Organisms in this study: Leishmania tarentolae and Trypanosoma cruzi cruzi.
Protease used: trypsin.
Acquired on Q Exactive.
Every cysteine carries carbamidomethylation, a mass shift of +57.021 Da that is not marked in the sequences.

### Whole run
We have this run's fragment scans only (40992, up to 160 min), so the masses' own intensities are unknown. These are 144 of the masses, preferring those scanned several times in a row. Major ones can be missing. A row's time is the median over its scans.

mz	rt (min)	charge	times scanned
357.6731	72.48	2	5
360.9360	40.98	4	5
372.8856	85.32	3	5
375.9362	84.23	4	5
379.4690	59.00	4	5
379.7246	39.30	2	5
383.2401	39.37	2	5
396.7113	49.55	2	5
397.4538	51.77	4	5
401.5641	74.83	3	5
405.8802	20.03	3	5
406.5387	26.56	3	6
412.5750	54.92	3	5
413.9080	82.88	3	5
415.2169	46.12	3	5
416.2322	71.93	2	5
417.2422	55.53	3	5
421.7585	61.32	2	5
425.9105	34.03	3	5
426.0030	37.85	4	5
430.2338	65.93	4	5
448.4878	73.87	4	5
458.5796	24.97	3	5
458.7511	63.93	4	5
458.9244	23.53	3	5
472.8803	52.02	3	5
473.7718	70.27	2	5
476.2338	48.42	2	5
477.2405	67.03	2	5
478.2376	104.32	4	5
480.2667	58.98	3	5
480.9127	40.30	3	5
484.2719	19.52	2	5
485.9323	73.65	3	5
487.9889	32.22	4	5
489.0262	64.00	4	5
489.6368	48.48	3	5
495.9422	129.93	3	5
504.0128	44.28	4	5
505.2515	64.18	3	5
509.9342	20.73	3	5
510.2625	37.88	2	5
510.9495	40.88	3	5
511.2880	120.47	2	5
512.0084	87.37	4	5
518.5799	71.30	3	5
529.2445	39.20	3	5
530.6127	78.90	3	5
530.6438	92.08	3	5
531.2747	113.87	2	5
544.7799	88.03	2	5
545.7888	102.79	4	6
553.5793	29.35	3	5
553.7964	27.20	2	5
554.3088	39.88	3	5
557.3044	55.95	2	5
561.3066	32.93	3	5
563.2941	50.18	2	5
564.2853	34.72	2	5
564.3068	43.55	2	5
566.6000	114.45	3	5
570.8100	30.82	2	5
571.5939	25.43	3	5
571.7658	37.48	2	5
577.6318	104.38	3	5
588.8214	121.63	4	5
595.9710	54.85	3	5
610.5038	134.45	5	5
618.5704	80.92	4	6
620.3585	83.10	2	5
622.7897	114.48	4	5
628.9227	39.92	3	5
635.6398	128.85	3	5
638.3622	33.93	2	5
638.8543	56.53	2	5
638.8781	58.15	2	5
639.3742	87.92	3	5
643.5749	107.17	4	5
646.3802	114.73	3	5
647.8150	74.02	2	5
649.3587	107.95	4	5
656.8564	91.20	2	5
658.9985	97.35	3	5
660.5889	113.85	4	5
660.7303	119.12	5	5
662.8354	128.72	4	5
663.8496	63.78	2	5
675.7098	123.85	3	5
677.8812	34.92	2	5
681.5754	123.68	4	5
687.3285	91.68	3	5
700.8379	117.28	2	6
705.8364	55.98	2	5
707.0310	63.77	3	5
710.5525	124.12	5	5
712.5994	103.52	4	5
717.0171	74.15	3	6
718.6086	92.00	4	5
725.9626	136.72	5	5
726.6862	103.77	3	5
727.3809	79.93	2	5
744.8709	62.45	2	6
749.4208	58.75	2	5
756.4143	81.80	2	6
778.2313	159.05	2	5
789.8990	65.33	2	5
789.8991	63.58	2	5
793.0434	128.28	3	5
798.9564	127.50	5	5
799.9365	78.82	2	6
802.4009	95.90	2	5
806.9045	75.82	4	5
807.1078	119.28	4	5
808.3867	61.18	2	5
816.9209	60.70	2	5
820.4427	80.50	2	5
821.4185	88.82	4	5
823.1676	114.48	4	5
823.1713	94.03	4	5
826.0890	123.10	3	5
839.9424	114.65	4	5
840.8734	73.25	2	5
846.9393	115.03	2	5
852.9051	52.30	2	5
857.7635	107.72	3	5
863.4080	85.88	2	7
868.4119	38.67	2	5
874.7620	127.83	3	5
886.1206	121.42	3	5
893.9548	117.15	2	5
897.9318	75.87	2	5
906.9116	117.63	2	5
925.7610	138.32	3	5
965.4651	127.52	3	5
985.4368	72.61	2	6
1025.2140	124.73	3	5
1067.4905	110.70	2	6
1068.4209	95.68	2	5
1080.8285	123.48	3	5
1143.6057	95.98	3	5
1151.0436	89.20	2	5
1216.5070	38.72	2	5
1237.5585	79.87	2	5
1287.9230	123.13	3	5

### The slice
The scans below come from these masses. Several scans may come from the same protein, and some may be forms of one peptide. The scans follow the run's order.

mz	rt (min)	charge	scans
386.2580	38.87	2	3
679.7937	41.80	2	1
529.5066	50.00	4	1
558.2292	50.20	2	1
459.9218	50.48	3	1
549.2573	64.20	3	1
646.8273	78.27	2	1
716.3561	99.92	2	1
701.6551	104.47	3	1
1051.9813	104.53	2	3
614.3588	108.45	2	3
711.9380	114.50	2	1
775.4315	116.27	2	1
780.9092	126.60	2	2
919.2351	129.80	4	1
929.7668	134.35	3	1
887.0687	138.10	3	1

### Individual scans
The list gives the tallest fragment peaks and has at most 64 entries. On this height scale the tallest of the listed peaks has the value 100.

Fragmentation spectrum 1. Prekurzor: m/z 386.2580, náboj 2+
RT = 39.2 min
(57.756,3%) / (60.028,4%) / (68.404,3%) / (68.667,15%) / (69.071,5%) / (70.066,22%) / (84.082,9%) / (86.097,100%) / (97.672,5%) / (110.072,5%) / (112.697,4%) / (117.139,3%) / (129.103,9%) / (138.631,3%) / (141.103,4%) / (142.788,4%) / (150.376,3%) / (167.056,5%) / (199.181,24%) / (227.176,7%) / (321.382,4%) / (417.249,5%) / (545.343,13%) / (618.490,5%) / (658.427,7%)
Peaks accounted for:
  417.249 y4+
  545.343 y5+ +K
  658.427 y6+ +L
  227.176 b2+ +LL
  129.103 y1-H2O+
  199.181 a2+
  84.082 imm. K-NH3
  86.097 imm. L/I
Assignment: LLKVNGK (about even)
Source protein: Gamma carbonic dehydratase (LtaPh_1100300, A0A640KBC6), if the peptide is right

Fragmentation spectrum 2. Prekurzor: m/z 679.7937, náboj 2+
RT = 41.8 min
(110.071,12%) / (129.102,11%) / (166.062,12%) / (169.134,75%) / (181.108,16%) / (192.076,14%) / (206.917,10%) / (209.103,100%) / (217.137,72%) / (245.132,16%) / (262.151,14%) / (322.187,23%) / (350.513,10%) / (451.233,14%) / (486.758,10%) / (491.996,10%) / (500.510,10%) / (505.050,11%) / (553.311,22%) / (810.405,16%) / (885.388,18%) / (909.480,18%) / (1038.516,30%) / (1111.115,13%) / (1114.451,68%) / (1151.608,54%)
Peaks accounted for:
  262.151 y2+ +SR
  553.311 y4+ +YK
  885.388 y7+ +CGD
  1114.451 y10+ +GGD
  245.132 b2+ +LM
  217.137 a2+
Assignment: LMGGDCGDYKSR (highly likely)
Source protein: Uncharacterized protein (LtaPh_2800100, A0A640KJM6)
Another precursor seems to contribute: AHLEVEYTNRK, 2+, precursor 680.35. Ions: b2+ 209.103, b3+ 322.187, b4+ 451.233, y6+ 810.405, y7+ 909.480, y8+ 1038.516, y9+ 1151.608

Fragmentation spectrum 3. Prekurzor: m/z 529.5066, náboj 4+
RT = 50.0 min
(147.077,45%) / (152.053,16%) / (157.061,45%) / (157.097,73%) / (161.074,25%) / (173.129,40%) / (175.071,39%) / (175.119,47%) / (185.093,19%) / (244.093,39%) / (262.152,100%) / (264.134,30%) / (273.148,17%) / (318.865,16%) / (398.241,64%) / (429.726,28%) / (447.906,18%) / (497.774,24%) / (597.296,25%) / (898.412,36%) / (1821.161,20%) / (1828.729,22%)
Peaks accounted for: -
Assignment: no confident match

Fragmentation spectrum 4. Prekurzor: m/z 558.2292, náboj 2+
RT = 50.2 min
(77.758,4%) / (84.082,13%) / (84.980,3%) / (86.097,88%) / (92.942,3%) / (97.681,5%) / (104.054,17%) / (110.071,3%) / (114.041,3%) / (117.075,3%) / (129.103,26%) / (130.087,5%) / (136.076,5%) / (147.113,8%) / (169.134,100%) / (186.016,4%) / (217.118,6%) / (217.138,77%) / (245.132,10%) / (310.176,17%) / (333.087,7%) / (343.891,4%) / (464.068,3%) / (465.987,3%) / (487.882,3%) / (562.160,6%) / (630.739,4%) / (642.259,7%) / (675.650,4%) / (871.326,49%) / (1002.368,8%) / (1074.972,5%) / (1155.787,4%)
Relative to scan 2, this peptide measures about 243.13 Da lighter. Recurring here: that scan's b2+. Shifted by that mass: that scan's y4+ to 310.176 (y2+ here), y7+ to 642.259 (y5+ here), y10+ to 871.326 (y8+ here).
Peaks accounted for:
  147.113 y1+ +K
  310.176 y2+ +Y
  642.259 y5+ +CGD
  871.326 y8+ +GGD
  1002.368 y9+ +M
  245.132 b2+ +LM
  129.103 y1-H2O+
  130.087 y1-NH3+
  217.138 a2+
  333.087 int(GDC)
  84.082 imm. K-NH3
  86.097 imm. L/I
  104.054 imm. M
  136.076 imm. Y
Assignment: LMGGDCGDYK (almost certain)
Source protein: Uncharacterized protein (LtaPh_2800100, A0A640KJM6)

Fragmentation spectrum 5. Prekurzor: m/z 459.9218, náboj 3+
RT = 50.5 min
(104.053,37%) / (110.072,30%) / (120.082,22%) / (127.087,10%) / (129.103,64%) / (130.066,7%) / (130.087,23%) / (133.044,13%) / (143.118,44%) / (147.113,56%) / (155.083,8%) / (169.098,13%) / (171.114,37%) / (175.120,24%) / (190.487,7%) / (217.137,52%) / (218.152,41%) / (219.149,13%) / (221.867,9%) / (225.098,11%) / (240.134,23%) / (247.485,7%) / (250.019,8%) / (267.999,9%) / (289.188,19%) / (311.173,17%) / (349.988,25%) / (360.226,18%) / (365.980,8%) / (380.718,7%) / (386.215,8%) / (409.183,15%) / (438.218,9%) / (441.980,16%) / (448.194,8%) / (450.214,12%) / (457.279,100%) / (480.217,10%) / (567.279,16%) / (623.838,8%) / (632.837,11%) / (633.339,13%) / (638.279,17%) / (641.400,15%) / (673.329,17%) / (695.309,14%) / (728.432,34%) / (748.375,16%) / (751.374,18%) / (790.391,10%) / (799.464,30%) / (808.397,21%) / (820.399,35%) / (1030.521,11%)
Peaks accounted for:
  147.113 y1+ +K
  218.152 y2+ +A
  289.188 y3+ +A
  360.226 y4+ +A
  457.279 y5+ +P
  641.400 y7+ +AL
  728.432 y8+ +S
  799.464 y9+ +A
  632.837 y14++
  171.114 b2+ +LG
  808.397 b9+
  129.103 y1-H2O+
  130.087 y1-NH3+
  623.838 y14-H2O++
  790.391 b9-H2O+
  143.118 a2+
  127.087 int(GP-CO)
  155.083 int(GP)
  169.098 int(PA)
  225.098 int(SH)
  240.134 int(PAA)
  311.173 int(PAAA)
  409.183 int(PSSH)
  110.072 imm. H
  633.339 y14++ isotope
Assignment: LGPSSHASALPAAAK (almost certain)
Source protein: Uncharacterized protein (LtaPh_3510900, A0A640KU04)

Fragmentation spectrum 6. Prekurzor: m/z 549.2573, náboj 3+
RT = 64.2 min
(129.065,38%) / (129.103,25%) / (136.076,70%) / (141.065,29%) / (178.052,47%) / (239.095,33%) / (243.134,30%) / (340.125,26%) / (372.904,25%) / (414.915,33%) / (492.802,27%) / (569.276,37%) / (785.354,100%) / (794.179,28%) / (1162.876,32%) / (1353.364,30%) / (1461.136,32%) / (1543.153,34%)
Peaks accounted for:
  569.276 y5+
  785.354 y7+ +SE
  129.065 b2+ +AG
  340.125 b4-NH3+
  243.134 int(EL)
  136.076 imm. Y
Assignment: AGNNYELVSEAGHER (about even)
Source protein: Uncharacterized protein (LtaPh_3658400, A0A640L1K6), if the peptide is right

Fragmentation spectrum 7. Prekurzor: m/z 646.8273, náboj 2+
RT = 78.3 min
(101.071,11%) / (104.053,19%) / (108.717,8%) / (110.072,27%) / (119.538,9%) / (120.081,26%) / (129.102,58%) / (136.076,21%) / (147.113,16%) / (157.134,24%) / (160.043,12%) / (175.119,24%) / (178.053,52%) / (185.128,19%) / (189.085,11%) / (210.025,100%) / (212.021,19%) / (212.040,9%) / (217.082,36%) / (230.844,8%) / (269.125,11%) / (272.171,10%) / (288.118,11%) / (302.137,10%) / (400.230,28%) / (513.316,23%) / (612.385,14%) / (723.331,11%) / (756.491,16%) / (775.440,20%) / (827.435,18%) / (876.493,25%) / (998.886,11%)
Peaks accounted for:
  175.119 y1+ +R
  400.230 y3+ +PQ
  513.316 y4+ +L
  612.385 y5+ +V
  775.440 y6+ +Y
  876.493 y7+ +T
  217.082 b2+ +TD
  288.118 b3+ +A
  189.085 a2+
  302.137 int(AET)
  101.071 imm. Q
  136.076 imm. Y
Assignment: TDAETYVLPQR (almost certain)
Source protein: Uncharacterized protein (LtaPh_3510900, A0A640KU04)

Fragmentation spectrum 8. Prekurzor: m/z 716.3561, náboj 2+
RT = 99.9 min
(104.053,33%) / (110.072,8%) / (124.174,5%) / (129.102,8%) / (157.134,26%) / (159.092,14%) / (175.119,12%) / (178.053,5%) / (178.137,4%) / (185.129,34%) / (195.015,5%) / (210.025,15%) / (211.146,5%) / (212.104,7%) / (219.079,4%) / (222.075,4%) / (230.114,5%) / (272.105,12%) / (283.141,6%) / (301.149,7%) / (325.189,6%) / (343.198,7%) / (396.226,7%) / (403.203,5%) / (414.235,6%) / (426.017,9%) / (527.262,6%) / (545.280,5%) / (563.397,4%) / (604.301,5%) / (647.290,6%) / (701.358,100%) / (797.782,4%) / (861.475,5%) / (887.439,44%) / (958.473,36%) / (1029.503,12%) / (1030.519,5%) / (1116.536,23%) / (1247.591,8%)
Peaks accounted for:
  175.119 y1+ +R
  604.301 y5+
  701.358 y6+ +P
  887.439 y7+ +W
  958.473 y8+ +A
  1029.503 y9+ +A
  1116.536 y10+ +S
  1247.591 y11+ +M
  185.129 b2+ +AL
  403.203 b4+ +MS
  545.280 b6+ +AA
  527.262 b6-H2O+
  157.134 a2+
  212.104 int(SAA-H2O)
  219.079 int(MS)
  230.114 int(SAA)
  104.053 imm. M
  159.092 imm. W
Assignment: ALMSAAWPTEQAR (almost certain)
Source protein: Uncharacterized protein (LtaPh_3510900, A0A640KU04)

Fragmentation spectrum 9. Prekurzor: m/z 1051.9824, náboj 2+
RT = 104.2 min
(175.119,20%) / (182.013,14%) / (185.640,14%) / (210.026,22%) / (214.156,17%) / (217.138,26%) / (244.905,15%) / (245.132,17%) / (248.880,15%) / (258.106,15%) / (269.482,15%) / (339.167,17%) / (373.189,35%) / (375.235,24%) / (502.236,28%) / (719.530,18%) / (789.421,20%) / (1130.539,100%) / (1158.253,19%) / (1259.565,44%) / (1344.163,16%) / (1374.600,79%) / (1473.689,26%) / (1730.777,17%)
Peaks accounted for:
  175.119 y1+ +R
  375.235 y3+ +SI
  789.421 y7+
  1130.539 y10+ +PED
  1259.565 y11+ +E
  1374.600 y12+ +D
  1473.689 y13+ +V
  1730.777 y15+ +EQ
  245.132 b2+ +ML
  373.189 b3+ +Q
  502.236 b4+ +E
  217.138 a2+
Assignment: MLQEQVDEPEDDVAESIR (almost certain)
Source protein: Uncharacterized protein (LtaPh_2800100, A0A640KJM6)

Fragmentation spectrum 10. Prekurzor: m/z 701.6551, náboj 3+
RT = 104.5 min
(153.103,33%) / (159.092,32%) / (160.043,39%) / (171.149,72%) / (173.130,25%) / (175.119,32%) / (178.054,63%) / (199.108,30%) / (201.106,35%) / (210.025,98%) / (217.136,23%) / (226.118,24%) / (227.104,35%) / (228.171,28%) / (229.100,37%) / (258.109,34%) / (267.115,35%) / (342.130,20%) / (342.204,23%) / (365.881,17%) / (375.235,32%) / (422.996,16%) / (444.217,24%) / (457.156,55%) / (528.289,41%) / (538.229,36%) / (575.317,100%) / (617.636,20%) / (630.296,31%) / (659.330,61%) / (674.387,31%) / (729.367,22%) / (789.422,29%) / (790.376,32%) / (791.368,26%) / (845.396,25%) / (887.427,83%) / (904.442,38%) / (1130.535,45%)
Same neutral mass as scan 9, at another charge and at about the same time. Shared peaks include scan 9's y1+, y3+, y7+ and y10+.
Peaks accounted for:
  175.119 y1+ +R
  375.235 y3+ +SI
  575.317 y5+ +AE
  674.387 y6+ +V
  789.422 y7+ +D
  904.442 y8+ +D
  1130.535 y10+ +PE
  630.296 b5+
  729.367 b6+ +V
  887.427 y8-NH3+
  444.217 y8-NH3++
  217.136 a2+
  342.130 int(DEP)
  457.156 int(PEDD)
Assignment: MLQEQVDEPEDDVAESIR (almost certain)
Source protein: Uncharacterized protein (LtaPh_2800100, A0A640KJM6)

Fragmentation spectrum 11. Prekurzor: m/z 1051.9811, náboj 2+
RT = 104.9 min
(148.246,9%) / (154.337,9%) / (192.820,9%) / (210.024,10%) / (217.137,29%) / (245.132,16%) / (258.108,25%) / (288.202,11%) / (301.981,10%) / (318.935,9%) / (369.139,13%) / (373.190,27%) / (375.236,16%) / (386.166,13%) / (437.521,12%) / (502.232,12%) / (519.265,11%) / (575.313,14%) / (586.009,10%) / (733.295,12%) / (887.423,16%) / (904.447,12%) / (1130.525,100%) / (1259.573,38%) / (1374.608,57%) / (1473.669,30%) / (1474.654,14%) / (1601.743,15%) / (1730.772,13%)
Same precursor as scan 9. Recurring here: that scan's b3+, b4+, y3+, y10+, y11+, y12+, y13+ and y15+.
Peaks accounted for:
  288.202 y2+ +IR
  375.236 y3+ +S
  575.313 y5+ +AE
  904.447 y8+ +DDV
  1130.525 y10+ +PE
  1259.573 y11+ +E
  1374.608 y12+ +D
  1473.669 y13+ +V
  1601.743 y14+ +Q
  1730.772 y15+ +E
  245.132 b2+ +ML
  373.190 b3+ +Q
  502.232 b4+ +E
  887.423 y8-NH3+
  217.137 a2+
  258.108 int(QE)
  386.166 int(QEQ)
Assignment: MLQEQVDEPEDDVAESIR (almost certain)
Source protein: Uncharacterized protein (LtaPh_2800100, A0A640KJM6)

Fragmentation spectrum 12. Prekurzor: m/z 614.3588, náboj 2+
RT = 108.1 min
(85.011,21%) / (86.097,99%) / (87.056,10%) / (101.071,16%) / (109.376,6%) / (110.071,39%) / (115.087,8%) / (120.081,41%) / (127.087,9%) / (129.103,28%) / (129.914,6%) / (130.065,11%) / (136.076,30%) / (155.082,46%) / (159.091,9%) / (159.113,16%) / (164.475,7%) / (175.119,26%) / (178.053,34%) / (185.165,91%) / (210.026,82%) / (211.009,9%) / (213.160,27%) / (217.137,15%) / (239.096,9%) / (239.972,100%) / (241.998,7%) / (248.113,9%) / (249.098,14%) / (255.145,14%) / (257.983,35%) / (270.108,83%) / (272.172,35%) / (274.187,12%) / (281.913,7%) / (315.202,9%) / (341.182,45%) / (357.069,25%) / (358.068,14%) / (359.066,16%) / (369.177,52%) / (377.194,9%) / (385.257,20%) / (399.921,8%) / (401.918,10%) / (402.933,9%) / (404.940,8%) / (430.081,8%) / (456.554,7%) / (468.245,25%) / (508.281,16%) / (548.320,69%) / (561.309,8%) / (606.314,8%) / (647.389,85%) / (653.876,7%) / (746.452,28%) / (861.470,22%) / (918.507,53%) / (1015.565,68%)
Peaks accounted for:
  175.119 y1+ +R
  272.172 y2+ +P
  385.257 y3+ +I
  548.320 y4+ +Y
  647.389 y5+ +V
  746.452 y6+ +V
  918.507 y8+ +GD
  1015.565 y9+ +P
  508.281 y9++
  213.160 b2+ +VL
  255.145 y2-NH3+
  185.165 a2+
  127.087 int(PG-CO)
  155.082 int(PG)
  270.108 int(PGD)
  369.177 int(PGDV)
  468.245 int(PGDVV)
  86.097 imm. L/I
  136.076 imm. Y
Assignment: VLPGDVVYIPR (almost certain)
Source protein: Uncharacterized protein (LtaPh_3510900, A0A640KU04)

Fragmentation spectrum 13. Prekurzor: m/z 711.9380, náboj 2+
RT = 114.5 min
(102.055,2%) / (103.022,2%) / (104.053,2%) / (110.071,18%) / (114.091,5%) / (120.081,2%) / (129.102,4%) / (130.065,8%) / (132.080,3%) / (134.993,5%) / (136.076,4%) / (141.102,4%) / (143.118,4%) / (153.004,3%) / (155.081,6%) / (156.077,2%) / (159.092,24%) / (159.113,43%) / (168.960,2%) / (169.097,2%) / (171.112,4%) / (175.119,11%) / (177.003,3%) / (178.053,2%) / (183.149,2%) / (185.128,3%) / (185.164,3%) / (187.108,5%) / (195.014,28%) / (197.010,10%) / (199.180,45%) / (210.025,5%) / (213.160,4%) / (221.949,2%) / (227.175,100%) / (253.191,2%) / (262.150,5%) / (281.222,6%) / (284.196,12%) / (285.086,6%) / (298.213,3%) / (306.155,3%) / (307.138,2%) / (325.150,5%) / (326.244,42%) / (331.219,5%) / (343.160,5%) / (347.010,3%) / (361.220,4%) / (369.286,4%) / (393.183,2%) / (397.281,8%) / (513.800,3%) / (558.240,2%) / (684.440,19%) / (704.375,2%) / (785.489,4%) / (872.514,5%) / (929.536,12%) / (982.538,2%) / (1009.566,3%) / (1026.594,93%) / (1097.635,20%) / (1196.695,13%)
Peaks accounted for:
  175.119 y1+ +R
  262.150 y2+ +S
  361.220 y3+ +V
  684.440 y6+ +PLL
  785.489 y7+ +T
  872.514 y8+ +S
  929.536 y9+ +G
  1026.594 y10+ +P
  513.800 y10++
  1097.635 y11+ +A
  1196.695 y12+ +V
  227.175 b2+ +LL
  326.244 b3+ +V
  397.281 b4+ +A
  1009.566 y10-NH3+
  199.180 a2+
  369.286 a4+
  141.102 int(AP-CO)
  143.118 int(VA-CO)
  155.081 int(PG)
  159.113 int(VS-CO)
  169.097 int(AP)
  171.112 int(VA)
  185.164 int(LV-CO)
  187.108 int(VS)
  213.160 int(LV)
  284.196 int(LVA)
  343.160 int(PGST)
Assignment: LLVAPGSTPLLVSR (almost certain)
Source protein: Uncharacterized protein (LtaPh_3510900, A0A640KU04)

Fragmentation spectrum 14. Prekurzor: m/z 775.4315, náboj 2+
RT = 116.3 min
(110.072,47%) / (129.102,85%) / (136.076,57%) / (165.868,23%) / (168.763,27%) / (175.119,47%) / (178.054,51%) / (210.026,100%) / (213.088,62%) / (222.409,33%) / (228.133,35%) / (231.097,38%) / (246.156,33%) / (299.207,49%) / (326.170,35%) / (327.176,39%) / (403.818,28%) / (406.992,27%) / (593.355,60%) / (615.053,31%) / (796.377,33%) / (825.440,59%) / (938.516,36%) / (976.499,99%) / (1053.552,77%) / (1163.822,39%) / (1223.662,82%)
Peaks accounted for:
  175.119 y1+ +R
  246.156 y2+ +A
  593.355 y5+ +PLH
  825.440 y7+ +MT
  938.516 y8+ +L
  1053.552 y9+ +D
  1223.662 y11+ +GL
  228.133 b3+ +LGG
  110.072 imm. H
Assignment: LGGVGLDLMTPLHAR (almost certain)
Source protein: Uncharacterized protein (LtaPh_3510900, A0A640KU04)

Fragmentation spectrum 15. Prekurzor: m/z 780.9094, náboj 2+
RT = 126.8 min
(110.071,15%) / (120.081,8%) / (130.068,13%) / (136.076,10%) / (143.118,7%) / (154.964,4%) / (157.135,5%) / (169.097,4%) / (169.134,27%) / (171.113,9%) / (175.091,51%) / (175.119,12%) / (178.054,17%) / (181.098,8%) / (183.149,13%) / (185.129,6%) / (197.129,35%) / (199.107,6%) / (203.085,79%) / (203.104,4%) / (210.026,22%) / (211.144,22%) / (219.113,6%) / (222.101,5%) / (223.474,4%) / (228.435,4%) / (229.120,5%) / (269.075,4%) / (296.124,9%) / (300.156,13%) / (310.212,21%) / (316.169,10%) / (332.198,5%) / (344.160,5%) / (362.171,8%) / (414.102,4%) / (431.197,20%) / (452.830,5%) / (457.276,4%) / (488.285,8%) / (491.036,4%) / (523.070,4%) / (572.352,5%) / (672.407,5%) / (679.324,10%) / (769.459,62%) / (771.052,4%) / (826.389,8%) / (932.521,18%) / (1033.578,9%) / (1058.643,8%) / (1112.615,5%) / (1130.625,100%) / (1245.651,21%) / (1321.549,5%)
Peaks accounted for:
  175.119 y1+ +R
  488.285 y4+ +LAE
  672.407 y6+ +AI
  769.459 y7+ +P
  932.521 y8+ +Y
  1033.578 y9+ +T
  1130.625 y10+ +P
  1245.651 y11+ +D
  203.085 b2+ +MA
  316.169 b3+ +L
  431.197 b4+ +D
  1112.615 y10-H2O+
  175.091 a2+
  157.135 int(AL-CO)
  169.097 int(PA)
  171.113 int(PT-CO)
  181.098 int(PT-H2O)
  185.129 int(AL)
  199.107 int(PT)
  229.120 int(LD)
  300.156 int(ALD)
  344.160 int(PTY-H2O)
  362.171 int(PTY)
  136.076 imm. Y
Assignment: MALDPTYPAILAER (almost certain)
Source protein: Uncharacterized protein (LtaPh_2800100, A0A640KJM6)

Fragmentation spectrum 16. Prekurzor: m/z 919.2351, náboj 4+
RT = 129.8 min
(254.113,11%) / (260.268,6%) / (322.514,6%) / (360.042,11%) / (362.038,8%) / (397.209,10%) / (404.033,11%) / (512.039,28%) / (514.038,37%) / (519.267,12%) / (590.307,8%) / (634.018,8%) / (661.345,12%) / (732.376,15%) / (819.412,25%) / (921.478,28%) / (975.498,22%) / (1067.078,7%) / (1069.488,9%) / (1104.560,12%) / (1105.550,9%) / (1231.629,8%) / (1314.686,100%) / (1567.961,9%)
Peaks accounted for:
  519.267 y4+
  590.307 y5+ +A
  661.345 y6+ +A
  732.376 y7+ +A
  819.412 y8+ +S
  975.498 y10+ +GV
  1104.560 y11+ +E
  1314.686 y13+ +PI
  921.478 b10+
  1231.629 b14+
  634.018 b20+++
  397.209 int(PIEG)
Assignment: LGPSSHASALPAAAKVPVMNASTTVPIEGVSAAASWAR with an M+1 precursor (highly likely)
Source protein: Uncharacterized protein (LtaPh_3510900, A0A640KU04)

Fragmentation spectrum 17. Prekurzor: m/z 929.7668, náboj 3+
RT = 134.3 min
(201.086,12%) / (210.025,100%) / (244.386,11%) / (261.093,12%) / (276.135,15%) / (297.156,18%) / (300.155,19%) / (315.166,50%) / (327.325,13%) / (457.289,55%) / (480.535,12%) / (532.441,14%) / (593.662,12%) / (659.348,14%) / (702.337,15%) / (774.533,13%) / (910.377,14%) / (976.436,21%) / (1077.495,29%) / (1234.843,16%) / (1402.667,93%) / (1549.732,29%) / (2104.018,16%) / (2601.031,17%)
Peaks accounted for:
  457.289 y4+
  659.348 y6+ +SD
  1077.495 y10+
  1402.667 y13+ +PEV
  1549.732 y14+ +F
  315.166 b3+ +LSN
  297.156 b3-H2O+
  201.086 int(AE)
  261.093 int(EM)
  276.135 int(FQ)
  300.155 int(VAE)
Assignment: LSNMSFQVAEMFPEVTEGMSDGPRK (highly likely)
Source protein: Uncharacterized protein (LtaPh_2800100, A0A640KJM6)

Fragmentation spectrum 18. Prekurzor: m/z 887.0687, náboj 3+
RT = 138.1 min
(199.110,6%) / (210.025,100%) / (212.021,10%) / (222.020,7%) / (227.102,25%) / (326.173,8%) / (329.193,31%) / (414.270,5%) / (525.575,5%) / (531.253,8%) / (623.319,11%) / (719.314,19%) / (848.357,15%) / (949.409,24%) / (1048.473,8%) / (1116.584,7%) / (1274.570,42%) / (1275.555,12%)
Against scan 17, the neutral mass is about 128.09 Da lighter. Shifted by that mass: that scan's y4+ to 329.193 (y3+ here), y6+ to 531.253 (y5+ here), y10+ to 949.409 (y9+ here), y13+ to 1274.570 (y12+ here).
Peaks accounted for:
  329.193 y3+ +GPR
  531.253 y5+ +SD
  719.314 y7+ +GM
  848.357 y8+ +E
  949.409 y9+ +T
  1048.473 y10+ +V
  1274.570 y12+ +PE
  199.110 int(PE-CO)
  227.102 int(PE)
  326.173 int(PEV)
Assignment: LSNMSFQVAEMFPEVTEGMSDGPR (highly likely)
Source protein: Uncharacterized protein (LtaPh_2800100, A0A640KJM6)

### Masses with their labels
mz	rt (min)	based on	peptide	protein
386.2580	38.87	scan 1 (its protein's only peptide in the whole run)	LLKVNGK (uncertain)	Gamma carbonic dehydratase (A0A640KBC6), if the peptide is right (rests on one peptide)
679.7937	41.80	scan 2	LMGGDCGDYKSR	Uncharacterized protein (A0A640KJM6)
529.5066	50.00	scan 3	unknown	-
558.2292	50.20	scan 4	LMGGDCGDYK	Uncharacterized protein (A0A640KJM6)
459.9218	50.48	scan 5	LGPSSHASALPAAAK	Uncharacterized protein (A0A640KU04)
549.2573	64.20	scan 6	AGNNYELVSEAGHER (uncertain)	Uncharacterized protein (A0A640L1K6), if the peptide is right
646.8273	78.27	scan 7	TDAETYVLPQR	Uncharacterized protein (A0A640KU04)
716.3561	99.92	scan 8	ALMSAAWPTEQAR	Uncharacterized protein (A0A640KU04)
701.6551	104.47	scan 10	MLQEQVDEPEDDVAESIR	Uncharacterized protein (A0A640KJM6)
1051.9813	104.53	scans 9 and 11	MLQEQVDEPEDDVAESIR	Uncharacterized protein (A0A640KJM6)
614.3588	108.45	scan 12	VLPGDVVYIPR	Uncharacterized protein (A0A640KU04)
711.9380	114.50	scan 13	LLVAPGSTPLLVSR	Uncharacterized protein (A0A640KU04)
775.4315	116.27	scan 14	LGGVGLDLMTPLHAR	Uncharacterized protein (A0A640KU04)
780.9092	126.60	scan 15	MALDPTYPAILAER	Uncharacterized protein (A0A640KJM6)
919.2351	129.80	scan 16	LGPSSHASALPAAAKVPVMNASTTVPIEGVSAAASWAR with an M+1 precursor	Uncharacterized protein (A0A640KU04)
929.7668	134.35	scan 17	LSNMSFQVAEMFPEVTEGMSDGPRK	Uncharacterized protein (A0A640KJM6)
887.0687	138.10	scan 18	LSNMSFQVAEMFPEVTEGMSDGPR	Uncharacterized protein (A0A640KJM6)

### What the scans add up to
- Scans 2, 4, 9, 10, 11, 15, 17 and 18: 6 peptides of Uncharacterized protein (LtaPh_2800100, A0A640KJM6). These scans cover residues 271-295, 465-476 and 480-511 of its 550 residues.
- Scans 5, 7, 8, 12, 13, 14 and 16: 7 peptides of Uncharacterized protein (LtaPh_3510900, A0A640KU04). These scans cover residues 143-180, 495-509, 555-565, 601-613, 648-661 and 668-678 of its 805 residues.